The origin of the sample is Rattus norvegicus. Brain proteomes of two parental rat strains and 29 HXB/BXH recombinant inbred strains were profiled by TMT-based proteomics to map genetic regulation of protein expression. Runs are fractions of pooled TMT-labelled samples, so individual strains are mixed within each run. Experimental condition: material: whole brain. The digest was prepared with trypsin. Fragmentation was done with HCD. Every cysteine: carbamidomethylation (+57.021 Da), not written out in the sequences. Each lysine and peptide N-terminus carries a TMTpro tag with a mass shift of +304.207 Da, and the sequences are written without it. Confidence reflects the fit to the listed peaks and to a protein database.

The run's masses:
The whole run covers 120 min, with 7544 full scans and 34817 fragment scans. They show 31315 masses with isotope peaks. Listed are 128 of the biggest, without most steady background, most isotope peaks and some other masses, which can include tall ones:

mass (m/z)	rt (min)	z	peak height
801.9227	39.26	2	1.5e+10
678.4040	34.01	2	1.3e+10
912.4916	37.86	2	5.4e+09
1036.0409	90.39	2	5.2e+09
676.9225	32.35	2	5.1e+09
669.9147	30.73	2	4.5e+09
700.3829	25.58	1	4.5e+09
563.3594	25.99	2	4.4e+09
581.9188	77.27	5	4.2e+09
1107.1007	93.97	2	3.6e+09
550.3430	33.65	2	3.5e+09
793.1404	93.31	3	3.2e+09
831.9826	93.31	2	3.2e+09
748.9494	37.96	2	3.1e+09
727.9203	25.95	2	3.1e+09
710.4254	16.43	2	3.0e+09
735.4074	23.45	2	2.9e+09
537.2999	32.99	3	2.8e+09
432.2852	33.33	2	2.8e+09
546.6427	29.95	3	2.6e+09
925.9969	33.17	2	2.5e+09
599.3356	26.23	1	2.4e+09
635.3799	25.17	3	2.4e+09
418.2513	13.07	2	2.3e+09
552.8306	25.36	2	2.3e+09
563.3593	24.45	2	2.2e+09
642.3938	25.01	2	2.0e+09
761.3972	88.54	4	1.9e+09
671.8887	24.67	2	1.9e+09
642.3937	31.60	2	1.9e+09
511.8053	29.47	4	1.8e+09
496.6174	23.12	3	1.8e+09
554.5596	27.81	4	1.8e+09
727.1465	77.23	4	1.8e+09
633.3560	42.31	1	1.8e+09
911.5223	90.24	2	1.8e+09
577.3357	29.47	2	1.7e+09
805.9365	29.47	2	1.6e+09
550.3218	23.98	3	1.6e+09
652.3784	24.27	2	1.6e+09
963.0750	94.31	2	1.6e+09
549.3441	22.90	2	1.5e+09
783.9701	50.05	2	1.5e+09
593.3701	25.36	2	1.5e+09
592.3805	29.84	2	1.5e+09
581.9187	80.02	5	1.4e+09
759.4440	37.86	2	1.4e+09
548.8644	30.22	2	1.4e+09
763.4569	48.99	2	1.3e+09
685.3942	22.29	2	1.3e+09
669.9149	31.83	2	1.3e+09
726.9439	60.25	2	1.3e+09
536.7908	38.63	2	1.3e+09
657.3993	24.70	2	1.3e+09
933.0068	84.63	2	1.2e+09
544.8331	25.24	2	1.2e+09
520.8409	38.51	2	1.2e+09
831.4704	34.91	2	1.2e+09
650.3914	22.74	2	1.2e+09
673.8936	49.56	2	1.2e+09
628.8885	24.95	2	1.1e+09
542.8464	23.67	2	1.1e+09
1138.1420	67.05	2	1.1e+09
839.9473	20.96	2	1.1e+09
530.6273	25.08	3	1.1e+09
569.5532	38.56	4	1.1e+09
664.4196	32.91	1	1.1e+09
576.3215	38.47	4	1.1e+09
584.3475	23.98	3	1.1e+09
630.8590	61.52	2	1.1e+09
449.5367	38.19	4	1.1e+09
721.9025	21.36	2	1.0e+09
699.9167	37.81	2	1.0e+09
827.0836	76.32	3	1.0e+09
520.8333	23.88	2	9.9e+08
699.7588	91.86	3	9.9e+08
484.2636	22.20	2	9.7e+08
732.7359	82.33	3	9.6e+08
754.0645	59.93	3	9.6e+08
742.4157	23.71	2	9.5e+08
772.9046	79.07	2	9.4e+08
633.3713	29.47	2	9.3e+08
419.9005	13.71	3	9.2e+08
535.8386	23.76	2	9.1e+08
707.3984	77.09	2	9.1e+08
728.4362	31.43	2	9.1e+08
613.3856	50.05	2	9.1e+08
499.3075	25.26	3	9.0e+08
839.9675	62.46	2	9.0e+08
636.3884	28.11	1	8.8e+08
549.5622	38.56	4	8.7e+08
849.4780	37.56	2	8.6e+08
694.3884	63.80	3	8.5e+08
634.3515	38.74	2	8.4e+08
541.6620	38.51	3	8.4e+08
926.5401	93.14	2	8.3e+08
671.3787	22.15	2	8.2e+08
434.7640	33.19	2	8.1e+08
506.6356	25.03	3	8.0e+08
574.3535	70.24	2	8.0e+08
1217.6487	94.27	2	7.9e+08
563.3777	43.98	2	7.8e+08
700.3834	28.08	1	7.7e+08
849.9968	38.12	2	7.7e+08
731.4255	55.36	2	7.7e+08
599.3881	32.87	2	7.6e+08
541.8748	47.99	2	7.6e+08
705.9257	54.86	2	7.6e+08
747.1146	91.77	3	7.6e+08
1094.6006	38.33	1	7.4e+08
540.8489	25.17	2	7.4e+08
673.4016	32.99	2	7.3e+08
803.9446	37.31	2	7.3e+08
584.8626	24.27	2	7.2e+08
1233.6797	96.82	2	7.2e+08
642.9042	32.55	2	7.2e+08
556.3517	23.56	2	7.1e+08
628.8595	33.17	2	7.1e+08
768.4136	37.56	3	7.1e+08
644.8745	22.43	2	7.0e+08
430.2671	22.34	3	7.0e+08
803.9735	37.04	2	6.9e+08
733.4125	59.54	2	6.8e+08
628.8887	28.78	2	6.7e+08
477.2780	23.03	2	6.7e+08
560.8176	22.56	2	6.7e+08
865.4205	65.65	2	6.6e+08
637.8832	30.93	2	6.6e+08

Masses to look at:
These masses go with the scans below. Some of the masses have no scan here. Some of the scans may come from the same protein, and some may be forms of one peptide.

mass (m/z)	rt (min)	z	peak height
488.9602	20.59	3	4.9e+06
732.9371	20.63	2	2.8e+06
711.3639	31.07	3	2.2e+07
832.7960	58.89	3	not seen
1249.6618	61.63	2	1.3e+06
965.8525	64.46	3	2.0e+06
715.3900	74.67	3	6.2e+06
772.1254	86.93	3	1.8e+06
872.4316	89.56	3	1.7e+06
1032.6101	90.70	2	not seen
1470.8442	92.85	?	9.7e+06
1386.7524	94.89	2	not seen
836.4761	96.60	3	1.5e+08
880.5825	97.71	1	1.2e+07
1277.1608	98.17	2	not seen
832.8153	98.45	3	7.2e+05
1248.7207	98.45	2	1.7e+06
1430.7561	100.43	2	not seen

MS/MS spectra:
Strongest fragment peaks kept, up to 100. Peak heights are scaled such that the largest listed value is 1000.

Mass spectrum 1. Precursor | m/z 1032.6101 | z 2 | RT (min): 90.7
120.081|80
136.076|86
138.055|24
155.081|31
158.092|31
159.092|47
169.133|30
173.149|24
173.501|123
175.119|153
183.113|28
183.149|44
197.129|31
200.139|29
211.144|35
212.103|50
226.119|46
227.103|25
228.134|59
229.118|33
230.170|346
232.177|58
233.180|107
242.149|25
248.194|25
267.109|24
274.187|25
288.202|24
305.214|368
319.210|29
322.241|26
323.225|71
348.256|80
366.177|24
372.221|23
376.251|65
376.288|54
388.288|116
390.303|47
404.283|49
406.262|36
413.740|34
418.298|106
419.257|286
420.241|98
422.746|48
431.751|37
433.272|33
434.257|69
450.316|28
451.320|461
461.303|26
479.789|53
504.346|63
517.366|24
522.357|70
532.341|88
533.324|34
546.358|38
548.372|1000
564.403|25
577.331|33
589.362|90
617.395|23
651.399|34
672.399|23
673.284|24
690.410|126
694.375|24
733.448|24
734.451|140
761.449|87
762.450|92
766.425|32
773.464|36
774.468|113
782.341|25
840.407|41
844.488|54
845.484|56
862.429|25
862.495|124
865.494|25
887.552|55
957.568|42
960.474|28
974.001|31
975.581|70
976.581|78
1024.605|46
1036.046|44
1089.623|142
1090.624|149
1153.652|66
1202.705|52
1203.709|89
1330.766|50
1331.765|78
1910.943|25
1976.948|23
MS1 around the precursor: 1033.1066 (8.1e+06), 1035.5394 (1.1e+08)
Peak labels: 451.320 -> y1 +K; 548.372 -> y2 +P; 734.451 -> y3 +W; 419.257 -> b1 +N; 532.341 -> b2 +L; 589.362 -> b3 +G; 690.410 -> b4 +T; 761.449 -> b5 +A; 862.495 -> b6 +T; 975.581 -> b7 +L; 1089.623 -> b8 +N; 1202.705 -> b9 +I; 1330.766 -> b10 +Q; 672.399 -> b4-H2O; 844.488 -> b6-H2O; 957.568 -> b7-H2O; 504.346 -> a2; 733.448 -> a5; 159.092 -> W immonium; 305.214 -> tag ion; 845.484 -> b6-H2O iso1; 976.581 -> b7 iso1; 1090.624 -> b8 iso1; 1331.765 -> b10 iso1
Best hit: NLGTATLNIQWPK (99%)
Source protein: Integrin subunit alpha 6 (Itga6, A0ABK0LL92)

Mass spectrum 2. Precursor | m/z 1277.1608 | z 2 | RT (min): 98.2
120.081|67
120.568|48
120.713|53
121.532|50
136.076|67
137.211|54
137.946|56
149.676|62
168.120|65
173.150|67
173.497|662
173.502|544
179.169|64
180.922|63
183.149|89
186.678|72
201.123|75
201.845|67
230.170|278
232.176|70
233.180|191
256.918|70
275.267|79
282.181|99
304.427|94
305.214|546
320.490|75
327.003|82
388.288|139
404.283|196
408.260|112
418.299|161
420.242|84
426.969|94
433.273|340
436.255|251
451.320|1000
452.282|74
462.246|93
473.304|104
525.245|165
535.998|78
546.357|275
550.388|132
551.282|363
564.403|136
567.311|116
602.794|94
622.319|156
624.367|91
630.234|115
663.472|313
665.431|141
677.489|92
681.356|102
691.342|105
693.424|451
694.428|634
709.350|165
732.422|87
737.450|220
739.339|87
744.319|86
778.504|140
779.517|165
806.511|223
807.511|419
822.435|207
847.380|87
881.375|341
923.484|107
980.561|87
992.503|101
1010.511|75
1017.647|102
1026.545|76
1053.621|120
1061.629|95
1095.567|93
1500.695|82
Peak labels: 451.320 -> y1 +K; 550.388 -> y2 +V; 663.472 -> y3 +L; 778.504 -> y4 +D; 1053.621 -> y6 +FQ; 436.255 -> b1 +M; 551.282 -> b2 +D; 622.319 -> b3 +A; 709.350 -> b4 +S; 822.435 -> b5 +L; 923.484 -> b6 +T; 1010.511 -> b7 +S; 1500.695 -> b11; 691.342 -> b4-H2O; 992.503 -> b7-H2O; 408.260 -> a1; 681.356 -> a4; 120.081 -> F immonium; 305.214 -> tag ion
Best hit: MDASLTSTMEEFQDLVK (99%)
Source protein: RAS guanyl-releasing protein 1 (Rasgrp1, Q9R1K8)

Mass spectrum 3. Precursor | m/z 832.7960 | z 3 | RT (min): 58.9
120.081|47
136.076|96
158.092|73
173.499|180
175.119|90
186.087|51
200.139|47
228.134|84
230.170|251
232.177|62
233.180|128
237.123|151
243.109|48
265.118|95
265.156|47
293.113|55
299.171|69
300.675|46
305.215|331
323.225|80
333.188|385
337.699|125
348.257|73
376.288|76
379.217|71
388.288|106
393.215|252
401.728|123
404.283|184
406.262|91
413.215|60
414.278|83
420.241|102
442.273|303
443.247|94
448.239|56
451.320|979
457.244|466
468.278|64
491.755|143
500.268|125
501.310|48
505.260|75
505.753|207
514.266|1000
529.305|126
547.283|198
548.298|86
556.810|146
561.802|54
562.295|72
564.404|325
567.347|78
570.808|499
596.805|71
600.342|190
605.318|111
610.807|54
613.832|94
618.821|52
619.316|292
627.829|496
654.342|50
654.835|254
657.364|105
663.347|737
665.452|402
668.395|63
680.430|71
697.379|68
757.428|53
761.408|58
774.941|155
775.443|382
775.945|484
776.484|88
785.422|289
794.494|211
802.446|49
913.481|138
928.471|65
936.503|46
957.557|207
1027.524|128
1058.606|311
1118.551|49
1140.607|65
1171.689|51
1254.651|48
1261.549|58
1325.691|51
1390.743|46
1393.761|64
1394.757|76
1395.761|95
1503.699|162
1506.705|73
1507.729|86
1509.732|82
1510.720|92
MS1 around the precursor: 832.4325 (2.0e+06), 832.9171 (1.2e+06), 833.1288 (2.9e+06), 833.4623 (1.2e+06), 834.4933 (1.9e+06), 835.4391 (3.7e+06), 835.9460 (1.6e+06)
Peak labels: 451.320 -> y1 +K; 564.404 -> y2 +L; 665.452 -> y3 +T; 794.494 -> y4 +E; 957.557 -> y5 +Y; 1058.606 -> y6 +T; 1171.689 -> y7 +I; 442.273 -> b1 +H; 529.305 -> b2 +S; 265.156 -> b2++; 600.342 -> b3 +A; 300.675 -> b3++; 657.364 -> b4 +G; 785.422 -> b5 +Q; 393.215 -> b5++; 913.481 -> b6 +Q; 457.244 -> b6++; 1027.524 -> b7 +N; 514.266 -> b7++; 1140.607 -> b8 +L; 570.808 -> b8++; 1254.651 -> b9 +N; 627.829 -> b9++; 1325.691 -> b10 +A; 663.347 -> b10++; 776.484 -> y4-H2O; 448.239 -> b6-H2O++; 505.260 -> b7-H2O++; 505.753 -> b7-NH3++; 561.802 -> b8-H2O++; 562.295 -> b8-NH3++; 618.821 -> b9-H2O++; 619.316 -> b9-NH3++; 654.342 -> b10-H2O++; 654.835 -> b10-NH3++; 761.408 -> b12-H2O++; 414.278 -> a1; 501.310 -> a2; 757.428 -> a5; 158.092 -> int(GQ-CO); 186.087 -> int(GQ); 200.139 -> int(NL-CO); 228.134 -> int(NL); 237.123 -> int(TY-CO); 243.109 -> int(QN); 265.118 -> int(TY); 293.113 -> int(YE); 299.171 -> int(LNA); 413.215 -> int(NLNA); 136.076 -> Y immonium; 305.215 -> tag ion
Best hit: HSAGQQNLNAITYETLK (99%)
Source protein: DNA-directed RNA polymerase III subunit RPC9 (Crcp, Q8VHM6)

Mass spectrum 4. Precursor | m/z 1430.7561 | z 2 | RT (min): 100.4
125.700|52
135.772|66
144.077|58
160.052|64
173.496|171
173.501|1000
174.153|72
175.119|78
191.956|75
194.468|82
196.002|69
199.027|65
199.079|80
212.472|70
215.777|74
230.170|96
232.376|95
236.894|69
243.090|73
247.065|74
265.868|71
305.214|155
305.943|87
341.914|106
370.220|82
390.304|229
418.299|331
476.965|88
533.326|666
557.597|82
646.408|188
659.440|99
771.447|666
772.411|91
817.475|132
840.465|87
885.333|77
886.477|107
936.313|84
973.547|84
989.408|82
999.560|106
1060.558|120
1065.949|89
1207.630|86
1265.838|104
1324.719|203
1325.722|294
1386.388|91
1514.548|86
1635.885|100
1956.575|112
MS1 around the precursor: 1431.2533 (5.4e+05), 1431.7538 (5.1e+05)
Peak labels: 175.119 -> y1 +R; 771.447 -> y6; 886.477 -> y7 +D; 999.560 -> y8 +L; 1324.719 -> y11 +PEV; 418.299 -> b1 +L; 533.326 -> b2 +D; 646.408 -> b3 +L; 817.475 -> b5 +GN; 1060.558 -> b7 +NE; 1207.630 -> b8 +F; 390.304 -> a1; 305.214 -> tag ion; 1325.722 -> y11 iso1
Best hit: LDLGNNEFSELPEVLDQIQNLR (99%)
Source protein: Leucine-rich repeat-containing protein 7 (Lrrc7, P70587)

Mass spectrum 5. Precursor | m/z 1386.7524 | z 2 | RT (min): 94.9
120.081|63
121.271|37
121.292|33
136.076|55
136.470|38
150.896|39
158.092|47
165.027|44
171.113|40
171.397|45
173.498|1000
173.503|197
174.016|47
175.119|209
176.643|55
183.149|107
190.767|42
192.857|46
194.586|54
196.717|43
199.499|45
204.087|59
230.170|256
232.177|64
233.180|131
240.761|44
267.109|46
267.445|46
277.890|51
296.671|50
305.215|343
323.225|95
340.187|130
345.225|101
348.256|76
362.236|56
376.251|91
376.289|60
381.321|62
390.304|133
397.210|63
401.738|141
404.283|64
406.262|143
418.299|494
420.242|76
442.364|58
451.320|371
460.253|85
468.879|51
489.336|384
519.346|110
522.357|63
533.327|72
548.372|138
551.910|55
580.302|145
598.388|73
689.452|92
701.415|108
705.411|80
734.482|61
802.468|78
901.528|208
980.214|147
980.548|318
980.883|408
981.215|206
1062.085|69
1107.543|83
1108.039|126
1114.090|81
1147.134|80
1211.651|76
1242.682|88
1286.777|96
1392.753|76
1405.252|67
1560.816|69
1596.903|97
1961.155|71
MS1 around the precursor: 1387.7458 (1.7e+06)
Peak labels: 175.119 -> y1 +R; 345.225 -> y3 +VA; 460.253 -> y4 +D; 1596.903 -> y16; 418.299 -> b1 +L; 489.336 -> b2 +A; 701.415 -> b4 +PD; 901.528 -> b6 +LS; 1560.816 -> b12; 158.092 -> y1-NH3; 390.304 -> a1; 397.210 -> int(APDL); 305.215 -> tag ion
Best hit: LAPDLSCDTAVILGQGNVALDVAR (90%)
Source protein: NADPH:adrenodoxin oxidoreductase, mitochondrial (Fdxr, P56522)

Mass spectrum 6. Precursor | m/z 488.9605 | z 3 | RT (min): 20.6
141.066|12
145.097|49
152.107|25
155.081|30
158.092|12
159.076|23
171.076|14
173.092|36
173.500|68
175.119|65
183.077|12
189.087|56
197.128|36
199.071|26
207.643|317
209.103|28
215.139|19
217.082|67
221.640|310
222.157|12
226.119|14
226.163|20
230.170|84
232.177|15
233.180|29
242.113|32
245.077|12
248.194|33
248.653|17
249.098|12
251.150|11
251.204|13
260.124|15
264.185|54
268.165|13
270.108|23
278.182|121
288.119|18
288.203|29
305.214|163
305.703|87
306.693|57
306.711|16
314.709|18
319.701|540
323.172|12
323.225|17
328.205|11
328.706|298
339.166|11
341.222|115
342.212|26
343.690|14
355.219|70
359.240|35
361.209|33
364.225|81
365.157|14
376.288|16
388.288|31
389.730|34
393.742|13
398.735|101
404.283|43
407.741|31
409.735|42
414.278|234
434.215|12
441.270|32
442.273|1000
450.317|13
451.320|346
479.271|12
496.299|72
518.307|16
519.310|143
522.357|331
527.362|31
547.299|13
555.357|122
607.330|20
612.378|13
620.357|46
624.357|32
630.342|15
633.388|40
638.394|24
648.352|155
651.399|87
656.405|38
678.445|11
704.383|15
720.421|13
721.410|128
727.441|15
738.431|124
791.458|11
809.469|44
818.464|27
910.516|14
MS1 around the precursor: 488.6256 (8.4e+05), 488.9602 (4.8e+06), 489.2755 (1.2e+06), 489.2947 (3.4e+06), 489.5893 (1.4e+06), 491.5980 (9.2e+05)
Peak labels: 451.320 -> y1 +K; 226.163 -> y1++; 522.357 -> y2 +A; 651.399 -> y3 +E; 738.431 -> y4 +S; 809.469 -> y5 +A; 910.516 -> y6 +T; 442.273 -> b1 +H; 221.640 -> b1++; 555.357 -> b2 +L; 278.182 -> b2++; 656.405 -> b3 +T; 328.706 -> b3++; 727.441 -> b4 +A; 364.225 -> b4++; 407.741 -> b5++ +S; 633.388 -> y3-H2O; 720.421 -> y4-H2O; 721.410 -> y4-NH3; 361.209 -> y4-NH3++; 791.458 -> y5-H2O; 638.394 -> b3-H2O; 319.701 -> b3-H2O++; 355.219 -> b4-H2O++; 398.735 -> b5-H2O++; 414.278 -> a1; 527.362 -> a2; 141.066 -> int(AS-H2O); 145.097 -> int(TA-CO); 155.081 -> int(TA-H2O); 159.076 -> int(AS); 173.092 -> int(TA); 189.087 -> int(SE-CO); 197.128 -> int(LT-H2O); 199.071 -> int(SE-H2O); 215.139 -> int(LT); 217.082 -> int(SE); 242.113 -> int(TAS-H2O); 260.124 -> int(TAS); 270.108 -> int(ASE-H2O); 288.119 -> int(ASE); 305.214 -> tag ion
Best hit: HLTASEAK (99%)
Source protein: Flap endonuclease 1 (Fen1, Q5XIP6)

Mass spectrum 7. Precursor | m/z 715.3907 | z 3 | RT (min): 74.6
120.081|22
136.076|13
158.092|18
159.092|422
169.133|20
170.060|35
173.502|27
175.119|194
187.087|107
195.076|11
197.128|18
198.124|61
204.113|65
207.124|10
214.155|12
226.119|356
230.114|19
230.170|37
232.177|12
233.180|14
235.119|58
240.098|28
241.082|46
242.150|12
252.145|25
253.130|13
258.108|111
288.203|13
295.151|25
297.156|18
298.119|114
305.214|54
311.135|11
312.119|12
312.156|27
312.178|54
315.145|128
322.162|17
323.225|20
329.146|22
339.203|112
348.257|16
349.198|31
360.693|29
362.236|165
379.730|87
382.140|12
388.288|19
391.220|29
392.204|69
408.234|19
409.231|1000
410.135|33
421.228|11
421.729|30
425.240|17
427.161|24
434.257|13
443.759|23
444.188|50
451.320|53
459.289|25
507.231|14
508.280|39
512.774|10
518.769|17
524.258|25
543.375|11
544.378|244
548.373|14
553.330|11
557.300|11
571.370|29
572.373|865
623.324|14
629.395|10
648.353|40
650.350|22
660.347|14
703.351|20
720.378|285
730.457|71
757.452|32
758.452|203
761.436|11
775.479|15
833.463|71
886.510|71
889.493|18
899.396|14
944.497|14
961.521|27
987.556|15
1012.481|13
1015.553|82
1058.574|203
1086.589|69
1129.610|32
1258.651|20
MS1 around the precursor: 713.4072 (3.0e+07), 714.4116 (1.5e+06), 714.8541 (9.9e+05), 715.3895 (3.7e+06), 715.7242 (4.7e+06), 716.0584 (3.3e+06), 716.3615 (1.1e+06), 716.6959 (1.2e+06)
Peak labels: 175.119 -> y1 +R; 312.178 -> y2 +H; 409.231 -> y3 +P; 524.258 -> y4 +D; 623.324 -> y5 +V; 720.378 -> y6 +P; 360.693 -> y6++; 833.463 -> y7 +L; 961.521 -> y8 +Q; 1058.574 -> y9 +P; 1129.610 -> y10 +A; 1258.651 -> y11 +E; 362.236 -> b1 +G; 459.289 -> b2 +P; 572.373 -> b3 +I; 758.452 -> b4 +W; 886.510 -> b5 +Q; 1015.553 -> b6 +E; 1086.589 -> b7 +A; 158.092 -> y1-NH3; 295.151 -> y2-NH3; 391.220 -> y3-H2O; 392.204 -> y3-NH3; 507.231 -> y4-NH3; 703.351 -> y6-NH3; 408.234 -> y7-H2O++; 944.497 -> y8-NH3; 544.378 -> a3; 730.457 -> a4; 987.556 -> a6; 169.133 -> int(PV-CO); 197.128 -> int(PV); 198.124 -> int(PQ-CO); 207.124 -> int(PH-CO); 214.155 -> int(QL-CO); 226.119 -> int(PQ); 230.114 -> int(QE-CO); 235.119 -> int(PH); 240.098 -> int(QE-H2O); 242.150 -> int(QL); 258.108 -> int(QE); 297.156 -> int(APQ); 311.135 -> int(QEA-H2O); 312.156 -> int(PVD); 315.145 -> int(WQ); 329.146 -> int(QEA); 339.203 -> int(PQL); 425.240 -> int(LPVD); 444.188 -> int(WQE); 650.350 -> int(PQLPVD); 159.092 -> W immonium; 305.214 -> tag ion
Best hit: GPIWQEAPQLPVDPHR (99%)
Source protein: ATP-dependent RNA helicase DHX30 (Dhx30, Q5BJS0)

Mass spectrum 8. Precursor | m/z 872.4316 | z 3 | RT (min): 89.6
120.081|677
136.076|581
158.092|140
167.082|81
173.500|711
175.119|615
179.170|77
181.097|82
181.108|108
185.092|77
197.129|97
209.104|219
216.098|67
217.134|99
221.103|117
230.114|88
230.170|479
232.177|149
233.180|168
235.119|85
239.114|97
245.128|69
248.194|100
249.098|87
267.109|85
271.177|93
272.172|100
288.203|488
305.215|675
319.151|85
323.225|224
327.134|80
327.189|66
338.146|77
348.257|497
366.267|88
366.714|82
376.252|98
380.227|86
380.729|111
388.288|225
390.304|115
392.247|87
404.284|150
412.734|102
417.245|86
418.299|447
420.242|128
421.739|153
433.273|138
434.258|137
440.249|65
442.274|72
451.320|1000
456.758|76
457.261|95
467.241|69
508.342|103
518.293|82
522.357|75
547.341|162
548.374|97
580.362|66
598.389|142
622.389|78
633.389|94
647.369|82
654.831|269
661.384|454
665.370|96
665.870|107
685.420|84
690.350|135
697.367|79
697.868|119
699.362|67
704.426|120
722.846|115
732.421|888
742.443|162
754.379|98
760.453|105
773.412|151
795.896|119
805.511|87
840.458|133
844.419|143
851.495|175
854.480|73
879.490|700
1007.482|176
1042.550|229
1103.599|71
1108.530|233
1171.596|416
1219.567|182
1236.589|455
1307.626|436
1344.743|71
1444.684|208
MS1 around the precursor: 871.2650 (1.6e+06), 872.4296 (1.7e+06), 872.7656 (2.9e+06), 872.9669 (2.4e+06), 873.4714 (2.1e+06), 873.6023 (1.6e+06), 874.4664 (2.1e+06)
Peak labels: 175.119 -> y1 +R; 288.203 -> y2 +I; 417.245 -> y3 +E; 518.293 -> y4 +T; 844.419 -> y6 +YY; 1007.482 -> y7 +Y; 1108.530 -> y8 +T; 1236.589 -> y9 +Q; 1307.626 -> y10 +A; 1444.684 -> y11 +H; 722.846 -> y11++; 418.299 -> b1 +L; 547.341 -> b2 +E; 661.384 -> b3 +N; 732.421 -> b4 +A; 879.490 -> b5 +F; 1042.550 -> b6 +Y; 1171.596 -> b7 +E; 654.831 -> b8++ +H; 690.350 -> b9++ +A; 754.379 -> b10++ +Q; 158.092 -> y1-NH3; 271.177 -> y2-NH3; 1219.567 -> y9-NH3; 795.896 -> b11-H2O++; 390.304 -> a1; 633.389 -> a3; 704.426 -> a4; 851.495 -> a5; 181.108 -> int(HA-CO); 209.104 -> int(HA); 230.114 -> int(QT); 239.114 -> int(EH-CO); 249.098 -> int(EH-H2O); 267.109 -> int(EH); 327.134 -> int(YY); 338.146 -> int(EHA); 120.081 -> F immonium; 136.076 -> Y immonium; 305.215 -> tag ion
Best hit: LENAFYEHAQTYYYTEIR (99%)
Source protein: Trafficking protein particle complex subunit 11 (Trappc11, D3ZHI8)

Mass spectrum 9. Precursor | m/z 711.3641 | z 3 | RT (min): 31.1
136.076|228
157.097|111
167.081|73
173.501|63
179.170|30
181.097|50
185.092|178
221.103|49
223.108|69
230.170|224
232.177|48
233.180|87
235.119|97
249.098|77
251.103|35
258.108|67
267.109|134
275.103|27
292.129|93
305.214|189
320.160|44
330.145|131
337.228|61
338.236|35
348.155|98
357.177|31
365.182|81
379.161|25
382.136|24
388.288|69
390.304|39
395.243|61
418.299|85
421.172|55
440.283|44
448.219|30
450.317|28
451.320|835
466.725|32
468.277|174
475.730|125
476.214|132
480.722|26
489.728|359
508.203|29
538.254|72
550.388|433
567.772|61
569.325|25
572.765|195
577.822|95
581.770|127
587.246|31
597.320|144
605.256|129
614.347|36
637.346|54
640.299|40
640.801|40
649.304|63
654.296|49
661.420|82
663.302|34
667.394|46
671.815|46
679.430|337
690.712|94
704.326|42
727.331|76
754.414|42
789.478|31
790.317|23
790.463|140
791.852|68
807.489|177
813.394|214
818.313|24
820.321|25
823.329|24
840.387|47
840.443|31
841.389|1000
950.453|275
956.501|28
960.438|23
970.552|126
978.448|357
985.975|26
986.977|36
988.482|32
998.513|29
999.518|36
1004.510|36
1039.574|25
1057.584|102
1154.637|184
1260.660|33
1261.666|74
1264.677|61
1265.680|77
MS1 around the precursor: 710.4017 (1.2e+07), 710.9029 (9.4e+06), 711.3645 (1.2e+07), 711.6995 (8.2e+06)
Peak labels: 451.320 -> y1 +K; 550.388 -> y2 +V; 679.430 -> y3 +E; 807.489 -> y4 +Q; 970.552 -> y5 +Y; 1057.584 -> y6 +S; 1154.637 -> y7 +P; 577.822 -> y7++; 468.277 -> b1 +Y; 597.320 -> b2 +E; 841.389 -> b4 +DE; 978.448 -> b5 +H; 489.728 -> b5++; 538.254 -> b6++ +P; 581.770 -> b7++ +S; 663.302 -> b8++ +Y; 727.331 -> b9++ +Q; 791.852 -> b10++ +E; 661.420 -> y3-H2O; 789.478 -> y4-H2O; 790.463 -> y4-NH3; 395.243 -> y4-H2O++; 1039.574 -> y6-H2O; 637.346 -> y8-H2O++; 960.438 -> b5-H2O; 480.722 -> b5-H2O++; 572.765 -> b7-H2O++; 654.296 -> b8-H2O++; 440.283 -> a1; 569.325 -> a2; 813.394 -> a4; 950.453 -> a5; 157.097 -> int(PS-CO); 167.081 -> int(PS-H2O); 185.092 -> int(PS); 223.108 -> int(SY-CO); 235.119 -> int(HP); 249.098 -> int(EH-H2O); 251.103 -> int(SY); 258.108 -> int(QE); 267.109 -> int(EH); 292.129 -> int(YQ); 330.145 -> int(PSY-H2O); 348.155 -> int(PSY); 357.177 -> int(QEV); 379.161 -> int(SYQ); 382.136 -> int(DEH); 421.172 -> int(YQE); 476.214 -> int(PSYQ); 508.203 -> int(SYQE); 605.256 -> int(PSYQE); 704.326 -> int(PSYQEV); 136.076 -> Y immonium; 305.214 -> tag ion
Best hit: YEDEHPSYQEVK (99%)
Source protein: Leucine-rich repeat-containing protein 7 (Lrrc7, P70587)

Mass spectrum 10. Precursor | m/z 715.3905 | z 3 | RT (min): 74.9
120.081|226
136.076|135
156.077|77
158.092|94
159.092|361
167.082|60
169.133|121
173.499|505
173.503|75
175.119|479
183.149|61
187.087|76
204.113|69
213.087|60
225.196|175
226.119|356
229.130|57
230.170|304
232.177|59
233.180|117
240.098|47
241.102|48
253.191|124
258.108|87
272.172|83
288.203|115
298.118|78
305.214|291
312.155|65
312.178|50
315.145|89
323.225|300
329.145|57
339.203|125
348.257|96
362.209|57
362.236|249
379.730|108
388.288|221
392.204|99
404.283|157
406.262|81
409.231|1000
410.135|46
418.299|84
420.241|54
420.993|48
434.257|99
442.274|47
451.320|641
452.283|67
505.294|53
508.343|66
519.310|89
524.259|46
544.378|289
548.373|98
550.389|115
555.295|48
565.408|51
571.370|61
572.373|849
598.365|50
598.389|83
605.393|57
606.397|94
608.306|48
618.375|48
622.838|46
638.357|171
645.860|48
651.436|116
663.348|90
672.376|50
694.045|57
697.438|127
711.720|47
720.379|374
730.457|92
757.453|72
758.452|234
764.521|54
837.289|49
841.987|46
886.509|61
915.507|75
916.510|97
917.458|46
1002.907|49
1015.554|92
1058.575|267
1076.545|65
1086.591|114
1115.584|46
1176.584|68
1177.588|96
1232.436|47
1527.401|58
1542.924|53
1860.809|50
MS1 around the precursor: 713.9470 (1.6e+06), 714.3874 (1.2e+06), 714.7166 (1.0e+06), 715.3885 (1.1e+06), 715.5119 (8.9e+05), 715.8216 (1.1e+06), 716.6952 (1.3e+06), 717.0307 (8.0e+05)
Same precursor as scan 7 and at about the same time. Shared peaks include that scan's b6, b7, y1, y2, y3, y4, y6 and y9.
Peak labels: 175.119 -> y1 +R; 312.178 -> y2 +H; 409.231 -> y3 +P; 524.259 -> y4 +D; 720.379 -> y6 +PV; 1058.575 -> y9 +PQL; 362.236 -> b1 +G; 572.373 -> b3 +PI; 758.452 -> b4 +W; 886.509 -> b5 +Q; 1015.554 -> b6 +E; 1086.591 -> b7 +A; 158.092 -> y1-NH3; 392.204 -> y3-NH3; 544.378 -> a3; 730.457 -> a4; 312.155 -> int(PVD); 329.145 -> int(QEA); 339.203 -> int(PQL); 159.092 -> W immonium; 305.214 -> tag ion
Best hit: GPIWQEAPQLPVDPHR (99%)
Source protein: ATP-dependent RNA helicase DHX30 (Dhx30, Q5BJS0)

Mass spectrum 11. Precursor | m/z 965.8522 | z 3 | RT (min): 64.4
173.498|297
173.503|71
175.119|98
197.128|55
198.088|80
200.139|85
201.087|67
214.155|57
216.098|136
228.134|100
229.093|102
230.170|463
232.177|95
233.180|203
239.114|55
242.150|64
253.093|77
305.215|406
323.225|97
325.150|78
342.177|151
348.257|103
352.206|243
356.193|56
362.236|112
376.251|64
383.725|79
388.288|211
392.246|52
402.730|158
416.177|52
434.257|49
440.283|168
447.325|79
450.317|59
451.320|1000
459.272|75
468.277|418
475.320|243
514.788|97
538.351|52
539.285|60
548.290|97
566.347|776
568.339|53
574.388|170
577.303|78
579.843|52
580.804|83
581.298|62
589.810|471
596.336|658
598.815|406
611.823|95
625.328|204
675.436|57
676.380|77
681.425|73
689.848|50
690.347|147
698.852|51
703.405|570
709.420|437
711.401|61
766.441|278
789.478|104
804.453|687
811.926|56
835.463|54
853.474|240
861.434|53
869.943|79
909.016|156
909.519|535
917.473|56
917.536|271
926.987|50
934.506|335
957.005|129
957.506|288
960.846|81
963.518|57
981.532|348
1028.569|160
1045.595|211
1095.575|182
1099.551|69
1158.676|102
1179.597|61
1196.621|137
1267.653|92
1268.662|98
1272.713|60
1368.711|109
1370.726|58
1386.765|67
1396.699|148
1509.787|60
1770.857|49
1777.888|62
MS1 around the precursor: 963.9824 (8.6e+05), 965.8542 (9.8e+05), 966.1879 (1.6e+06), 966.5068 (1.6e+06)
Peak labels: 451.320 -> y1 +K; 566.347 -> y2 +D; 703.405 -> y3 +H; 352.206 -> y3++; 804.453 -> y4 +T; 402.730 -> y4++; 917.536 -> y5 +I; 459.272 -> y5++; 1045.595 -> y6 +Q; 1158.676 -> y7 +I; 579.843 -> y7++; 1272.713 -> y8 +N; 1386.765 -> y9 +N; 468.277 -> b1 +Y; 596.336 -> b2 +Q; 709.420 -> b3 +L; 766.441 -> b4 +G; 853.474 -> b5 +S; 981.532 -> b6 +Q; 1095.575 -> b7 +N; 1196.621 -> b8 +T; 1267.653 -> b9 +A; 1396.699 -> b10 +E; 1509.787 -> b11 +L; 1028.569 -> y6-NH3; 514.788 -> y6-NH3++; 835.463 -> b5-H2O; 963.518 -> b6-H2O; 1179.597 -> b8-NH3; 440.283 -> a1; 568.339 -> a2; 681.425 -> a3; 1368.711 -> a10; 198.088 -> int(SQ-H2O); 200.139 -> int(LN-CO); 201.087 -> int(AE); 214.155 -> int(QL-CO); 216.098 -> int(SQ); 228.134 -> int(LN); 229.093 -> int(NN); 239.114 -> int(TH); 242.150 -> int(QL); 253.093 -> int(HD); 342.177 -> int(LNN); 356.193 -> int(NIQ); 416.177 -> int(NTAE); 305.215 -> tag ion; 1268.662 -> b9 iso1
Best hit: YQLGSQNTAELNNIQITHDK (99%)
Source protein: Similar to KIAA1128 protein (Predicted), isoform CRA_a (Ccser2, A6K9I4)

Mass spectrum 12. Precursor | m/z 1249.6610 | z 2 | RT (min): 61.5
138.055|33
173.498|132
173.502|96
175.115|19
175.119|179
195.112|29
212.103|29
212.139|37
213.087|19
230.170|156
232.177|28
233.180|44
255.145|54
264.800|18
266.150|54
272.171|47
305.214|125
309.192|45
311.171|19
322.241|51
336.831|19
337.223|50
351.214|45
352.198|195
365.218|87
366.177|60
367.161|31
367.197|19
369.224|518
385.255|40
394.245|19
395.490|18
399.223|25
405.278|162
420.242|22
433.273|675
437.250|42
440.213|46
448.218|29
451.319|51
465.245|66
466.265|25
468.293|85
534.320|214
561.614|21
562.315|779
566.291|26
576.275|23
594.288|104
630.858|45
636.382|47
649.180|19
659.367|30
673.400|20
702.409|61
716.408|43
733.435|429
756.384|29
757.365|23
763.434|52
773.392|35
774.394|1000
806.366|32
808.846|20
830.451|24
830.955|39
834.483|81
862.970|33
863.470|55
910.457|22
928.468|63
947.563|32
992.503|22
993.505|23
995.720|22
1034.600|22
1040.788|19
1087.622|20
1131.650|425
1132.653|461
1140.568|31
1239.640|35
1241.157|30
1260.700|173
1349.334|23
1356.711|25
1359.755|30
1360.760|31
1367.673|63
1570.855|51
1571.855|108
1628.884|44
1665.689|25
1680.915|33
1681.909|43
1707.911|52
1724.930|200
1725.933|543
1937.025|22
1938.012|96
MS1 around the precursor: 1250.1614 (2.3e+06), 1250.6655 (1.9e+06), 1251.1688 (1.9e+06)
Peak labels: 175.119 -> y1 +R; 272.171 -> y2 +P; 369.224 -> y3 +P; 468.293 -> y4 +V; 636.382 -> y6 +PA; 733.435 -> y7 +P; 834.483 -> y8 +T; 947.563 -> y9 +I; 1034.600 -> y10 +S; 1131.650 -> y11 +P; 1260.700 -> y12 +E; 1359.755 -> y13 +V; 1570.855 -> y15 +PN; 1724.930 -> y17 +PG; 862.970 -> y17++; 1937.025 -> y19 +PD; 433.273 -> b1 +Q; 562.315 -> b2 +E; 659.367 -> b3 +P; 774.394 -> b4 +D; 928.468 -> b6 +PG; 1367.673 -> b10; 255.145 -> y2-NH3; 351.214 -> y3-H2O; 352.198 -> y3-NH3; 716.408 -> y7-NH3; 1707.911 -> y17-NH3; 756.384 -> b4-H2O; 757.365 -> b4-NH3; 910.457 -> b6-H2O; 405.278 -> a1; 534.320 -> a2; 1241.157 -> prec-NH3++; 195.112 -> int(PP); 212.103 -> int(PN); 213.087 -> int(PD); 266.150 -> int(PPA); 311.171 -> int(PNV); 365.218 -> int(PPAV); 366.177 -> int(PGPN); 367.161 -> int(PDPG); 367.197 -> int(TPPA); 399.223 -> int(PSIT); 440.213 -> int(PNVE); 465.245 -> int(PGPNV); 594.288 -> int(PGPNVE); 305.214 -> tag ion; 863.470 -> y17++ iso1; 1132.653 -> y11 iso1; 1360.760 -> y13 iso1
Best hit: QEPDPGPNVEPSITPPAVPPR (99%)
Source protein: Microtubule-associated protein 1A (Map1a, P34926)

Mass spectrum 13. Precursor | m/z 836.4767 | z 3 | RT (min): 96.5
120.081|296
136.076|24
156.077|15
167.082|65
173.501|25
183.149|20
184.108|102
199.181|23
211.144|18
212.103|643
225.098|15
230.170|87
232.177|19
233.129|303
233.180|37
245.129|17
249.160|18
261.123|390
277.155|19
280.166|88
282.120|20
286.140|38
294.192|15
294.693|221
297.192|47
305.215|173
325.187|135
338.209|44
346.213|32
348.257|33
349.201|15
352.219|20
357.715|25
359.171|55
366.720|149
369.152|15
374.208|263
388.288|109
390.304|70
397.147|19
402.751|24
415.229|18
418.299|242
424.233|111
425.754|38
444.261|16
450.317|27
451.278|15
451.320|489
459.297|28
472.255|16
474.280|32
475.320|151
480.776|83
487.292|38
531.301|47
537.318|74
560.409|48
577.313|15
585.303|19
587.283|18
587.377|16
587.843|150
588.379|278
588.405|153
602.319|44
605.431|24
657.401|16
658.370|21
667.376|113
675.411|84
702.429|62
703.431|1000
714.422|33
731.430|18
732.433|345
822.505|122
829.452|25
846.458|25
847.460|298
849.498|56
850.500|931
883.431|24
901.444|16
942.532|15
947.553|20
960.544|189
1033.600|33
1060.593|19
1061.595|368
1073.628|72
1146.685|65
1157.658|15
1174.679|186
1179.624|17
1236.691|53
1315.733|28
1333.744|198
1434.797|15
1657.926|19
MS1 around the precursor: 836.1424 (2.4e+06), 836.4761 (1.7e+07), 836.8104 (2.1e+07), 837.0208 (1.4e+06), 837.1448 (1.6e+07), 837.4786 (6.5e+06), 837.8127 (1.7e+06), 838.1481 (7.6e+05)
Peak labels: 451.320 -> y1 +K; 588.379 -> y2 +H; 294.693 -> y2++; 675.411 -> y3 +S; 338.209 -> y3++; 732.433 -> y4 +G; 366.720 -> y4++; 847.460 -> y5 +D; 424.233 -> y5++; 960.544 -> y6 +I; 480.776 -> y6++; 1073.628 -> y7 +L; 537.318 -> y7++; 1236.691 -> y8 +Y; 1333.744 -> y9 +P; 667.376 -> y9++; 1657.926 -> y12 +PNL; 418.299 -> b1 +L; 475.320 -> b2 +G; 588.405 -> b3 +L; 703.431 -> b4 +D; 850.500 -> b5 +F; 947.553 -> b6 +P; 1061.595 -> b7 +N; 1174.679 -> b8 +L; 1434.797 -> b10 +PY; 657.401 -> y3-H2O; 714.422 -> y4-H2O; 357.715 -> y4-H2O++; 415.229 -> y5-H2O++; 942.532 -> y6-H2O; 1315.733 -> y9-H2O; 658.370 -> y9-H2O++; 1157.658 -> b8-NH3; 390.304 -> a1; 560.409 -> a3; 822.505 -> a5; 1033.600 -> a7; 1146.685 -> a8; 183.149 -> int(LP-CO); 184.108 -> int(PN-CO); 211.144 -> int(LP); 212.103 -> int(PN); 225.098 -> int(SH); 233.129 -> int(PY-CO); 245.129 -> int(FP); 249.160 -> int(YL-CO); 261.123 -> int(PY); 277.155 -> int(YL); 282.120 -> int(GSH); 286.140 -> int(GLD); 325.187 -> int(PNL); 359.171 -> int(FPN); 374.208 -> int(LPY); 397.147 -> int(DGSH); 472.255 -> int(FPNL); 487.292 -> int(LPYL); 585.303 -> int(PNLPY); 602.319 -> int(PYLID); 120.081 -> F immonium; 136.076 -> Y immonium; 305.215 -> tag ion
Best hit: LGLDFPNLPYLIDGSHK (99%)
Source protein: Glutathione S-transferase Mu 7 (Gstm7, P08009) (or a close relative)

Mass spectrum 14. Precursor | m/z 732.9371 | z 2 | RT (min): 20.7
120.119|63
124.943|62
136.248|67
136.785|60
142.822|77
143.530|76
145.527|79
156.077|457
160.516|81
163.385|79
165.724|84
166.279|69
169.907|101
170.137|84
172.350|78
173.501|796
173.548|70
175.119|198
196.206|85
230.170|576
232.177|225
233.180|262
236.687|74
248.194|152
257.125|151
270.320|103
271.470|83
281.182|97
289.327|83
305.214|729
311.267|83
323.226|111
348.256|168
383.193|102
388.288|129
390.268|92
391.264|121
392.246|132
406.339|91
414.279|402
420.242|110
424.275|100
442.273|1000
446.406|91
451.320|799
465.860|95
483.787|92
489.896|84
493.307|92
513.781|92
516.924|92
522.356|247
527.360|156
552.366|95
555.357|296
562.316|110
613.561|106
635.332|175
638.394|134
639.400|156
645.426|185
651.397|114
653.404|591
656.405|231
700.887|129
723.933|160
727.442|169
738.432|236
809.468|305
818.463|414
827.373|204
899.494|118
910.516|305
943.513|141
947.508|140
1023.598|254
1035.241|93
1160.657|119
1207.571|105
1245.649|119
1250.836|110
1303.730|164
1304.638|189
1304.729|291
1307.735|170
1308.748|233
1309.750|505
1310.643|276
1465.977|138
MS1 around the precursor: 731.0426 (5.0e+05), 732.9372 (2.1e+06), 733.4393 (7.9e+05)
Same neutral mass as scan 6, at another charge and at about the same time. Recurring here: that scan's b3, b4, y1, y2, y3, y4, y5 and y6.
Peak labels: 451.320 -> y1 +K; 522.356 -> y2 +A; 651.397 -> y3 +E; 738.432 -> y4 +S; 809.468 -> y5 +A; 910.516 -> y6 +T; 1023.598 -> y7 +L; 442.273 -> b1 +H; 555.357 -> b2 +L; 656.405 -> b3 +T; 727.442 -> b4 +A; 943.513 -> b6 +SE; 638.394 -> b3-H2O; 414.279 -> a1; 527.360 -> a2; 723.933 -> prec-H2O++; 305.214 -> tag ion
Best hit: HLTASEAK (99%)
Source protein: Flap endonuclease 1 (Fen1, Q5XIP6)

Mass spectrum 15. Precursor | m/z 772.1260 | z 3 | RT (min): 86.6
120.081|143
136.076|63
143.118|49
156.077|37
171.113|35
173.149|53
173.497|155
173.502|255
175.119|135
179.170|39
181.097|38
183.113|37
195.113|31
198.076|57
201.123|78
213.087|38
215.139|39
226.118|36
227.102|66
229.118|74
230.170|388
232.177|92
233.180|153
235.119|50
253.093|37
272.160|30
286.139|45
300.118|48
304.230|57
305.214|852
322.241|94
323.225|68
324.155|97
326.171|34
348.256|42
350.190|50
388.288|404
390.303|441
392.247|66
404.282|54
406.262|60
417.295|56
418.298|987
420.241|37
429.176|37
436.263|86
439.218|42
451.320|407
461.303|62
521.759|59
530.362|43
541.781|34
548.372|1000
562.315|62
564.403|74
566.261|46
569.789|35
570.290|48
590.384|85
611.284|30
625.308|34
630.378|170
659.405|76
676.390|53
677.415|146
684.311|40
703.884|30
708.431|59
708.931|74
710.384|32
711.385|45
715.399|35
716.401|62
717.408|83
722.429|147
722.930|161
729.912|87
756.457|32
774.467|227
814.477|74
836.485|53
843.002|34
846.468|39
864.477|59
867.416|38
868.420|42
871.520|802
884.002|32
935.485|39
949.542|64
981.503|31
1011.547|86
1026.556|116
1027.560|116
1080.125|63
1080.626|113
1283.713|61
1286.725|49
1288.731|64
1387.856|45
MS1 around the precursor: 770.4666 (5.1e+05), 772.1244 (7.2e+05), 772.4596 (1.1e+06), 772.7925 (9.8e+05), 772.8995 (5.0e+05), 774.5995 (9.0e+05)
Peak labels: 451.320 -> y1 +K; 548.372 -> y2 +P; 677.415 -> y3 +E; 774.467 -> y4 +P; 871.520 -> y5 +P; 436.263 -> y5++; 843.002 -> y9++; 418.298 -> b1 +L; 630.378 -> b3 +PD; 717.408 -> b4 +S; 864.477 -> b5 +F; 1011.547 -> b6 +F; 722.429 -> b7++ +K; 884.002 -> b10++ +PPE; 530.362 -> y2-H2O; 659.405 -> y3-H2O; 756.457 -> y4-H2O; 846.468 -> b5-H2O; 390.303 -> a1; 836.485 -> a5; 195.113 -> int(PP); 213.087 -> int(PD); 227.102 -> int(PE); 300.118 -> int(PDS); 324.155 -> int(PPE); 814.477 -> int(SFFK); 1026.556 -> int(PDSFFK); 120.081 -> F immonium; 305.214 -> tag ion; 722.930 -> b7++ iso1; 1027.560 -> int(PDSFFK) iso1
Best hit: LPDSFFKPPEPK (99%)
Source protein: Transcriptional coactivator YAP1 (Yap1, Q2EJA0)

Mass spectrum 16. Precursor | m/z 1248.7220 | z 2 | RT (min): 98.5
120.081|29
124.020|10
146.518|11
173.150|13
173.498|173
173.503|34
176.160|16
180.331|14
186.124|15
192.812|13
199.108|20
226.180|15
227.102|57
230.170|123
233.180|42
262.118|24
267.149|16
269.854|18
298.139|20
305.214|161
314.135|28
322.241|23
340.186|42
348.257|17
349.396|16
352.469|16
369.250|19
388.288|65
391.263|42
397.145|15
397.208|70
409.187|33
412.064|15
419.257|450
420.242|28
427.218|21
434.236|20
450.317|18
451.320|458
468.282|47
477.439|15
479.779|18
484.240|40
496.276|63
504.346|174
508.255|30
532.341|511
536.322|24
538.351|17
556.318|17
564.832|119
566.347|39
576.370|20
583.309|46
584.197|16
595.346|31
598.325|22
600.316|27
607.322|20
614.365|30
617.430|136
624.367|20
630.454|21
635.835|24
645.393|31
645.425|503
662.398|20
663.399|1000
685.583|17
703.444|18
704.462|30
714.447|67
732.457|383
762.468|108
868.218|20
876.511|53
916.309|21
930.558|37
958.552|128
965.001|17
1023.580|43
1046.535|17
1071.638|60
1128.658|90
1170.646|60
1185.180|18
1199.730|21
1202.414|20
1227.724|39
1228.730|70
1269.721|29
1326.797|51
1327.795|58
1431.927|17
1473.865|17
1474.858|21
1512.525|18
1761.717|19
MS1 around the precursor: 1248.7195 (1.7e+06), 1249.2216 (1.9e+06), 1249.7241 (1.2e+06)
Peak labels: 451.320 -> y1 +K; 566.347 -> y2 +D; 663.399 -> y3 +P; 762.468 -> y4 +V; 876.511 -> y5 +N; 1023.580 -> y6 +F; 1170.646 -> y7 +F; 1269.721 -> y8 +V; 419.257 -> b1 +N; 532.341 -> b2 +L; 645.425 -> b3 +I; 732.457 -> b4 +S; 958.552 -> b6 +PE; 1071.638 -> b7 +L; 1128.658 -> b8 +G; 1227.724 -> b9 +V; 1326.797 -> b10 +V; 1473.865 -> b11 +F; 645.393 -> y3-H2O; 714.447 -> b4-H2O; 391.263 -> a1; 504.346 -> a2; 617.430 -> a3; 704.462 -> a4; 930.558 -> a6; 1199.730 -> a9; 199.108 -> int(PE-CO); 227.102 -> int(PE); 262.118 -> int(FN); 314.135 -> int(SPE); 340.186 -> int(PEL); 369.250 -> int(LGVV); 397.208 -> int(PELG); 409.187 -> int(FFN); 427.218 -> int(ISPE); 496.276 -> int(PELGV); 508.255 -> int(VFFN); 595.346 -> int(PELGVV); 120.081 -> F immonium; 305.214 -> tag ion; 1327.795 -> b10 iso1; 1474.858 -> b11 iso1
Best hit: NLISPELGVVFFNVPDK (99%)
Source protein: Microtubule-associated protein 1A (Map1a, P34926)

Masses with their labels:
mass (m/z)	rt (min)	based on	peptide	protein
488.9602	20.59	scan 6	HLTASEAK	Fen1
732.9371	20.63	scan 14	HLTASEAK	Fen1
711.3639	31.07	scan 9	YEDEHPSYQEVK	Lrrc7
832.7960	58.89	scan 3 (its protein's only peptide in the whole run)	HSAGQQNLNAITYETLK	Crcp (rests on one peptide)
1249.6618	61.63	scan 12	QEPDPGPNVEPSITPPAVPPR	Map1a
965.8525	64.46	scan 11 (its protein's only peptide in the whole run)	YQLGSQNTAELNNIQITHDK	Ccser2 (rests on one peptide)
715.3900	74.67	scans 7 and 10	GPIWQEAPQLPVDPHR	Dhx30
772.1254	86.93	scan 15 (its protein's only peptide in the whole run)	LPDSFFKPPEPK	Yap1 (rests on one peptide)
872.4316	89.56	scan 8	LENAFYEHAQTYYYTEIR	Trappc11
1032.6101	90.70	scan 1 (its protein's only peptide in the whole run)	NLGTATLNIQWPK	Itga6 (rests on one peptide)
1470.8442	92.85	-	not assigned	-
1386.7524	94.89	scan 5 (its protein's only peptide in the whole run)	LAPDLSCDTAVILGQGNVALDVAR	Fdxr (rests on one peptide)
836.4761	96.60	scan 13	LGLDFPNLPYLIDGSHK	Gstm7 (or a close relative)
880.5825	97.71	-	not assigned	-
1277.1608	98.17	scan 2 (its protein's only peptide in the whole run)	MDASLTSTMEEFQDLVK	Rasgrp1 (rests on one peptide)
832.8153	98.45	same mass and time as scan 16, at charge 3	NLISPELGVVFFNVPDK	Map1a
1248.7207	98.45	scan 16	NLISPELGVVFFNVPDK	Map1a
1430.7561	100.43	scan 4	LDLGNNEFSELPEVLDQIQNLR	Lrrc7

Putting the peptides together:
- Scans 4 and 9: 2 peptides of Leucine-rich repeat-containing protein 7 (Lrrc7, P70587). These scans cover residues 189-210 and 1172-1183 of its 1490 residues.
- Scans 12 and 16: 2 peptides of Microtubule-associated protein 1A (Map1a, P34926). These scans cover residues 126-142 and 2013-2033 of its 2774 residues.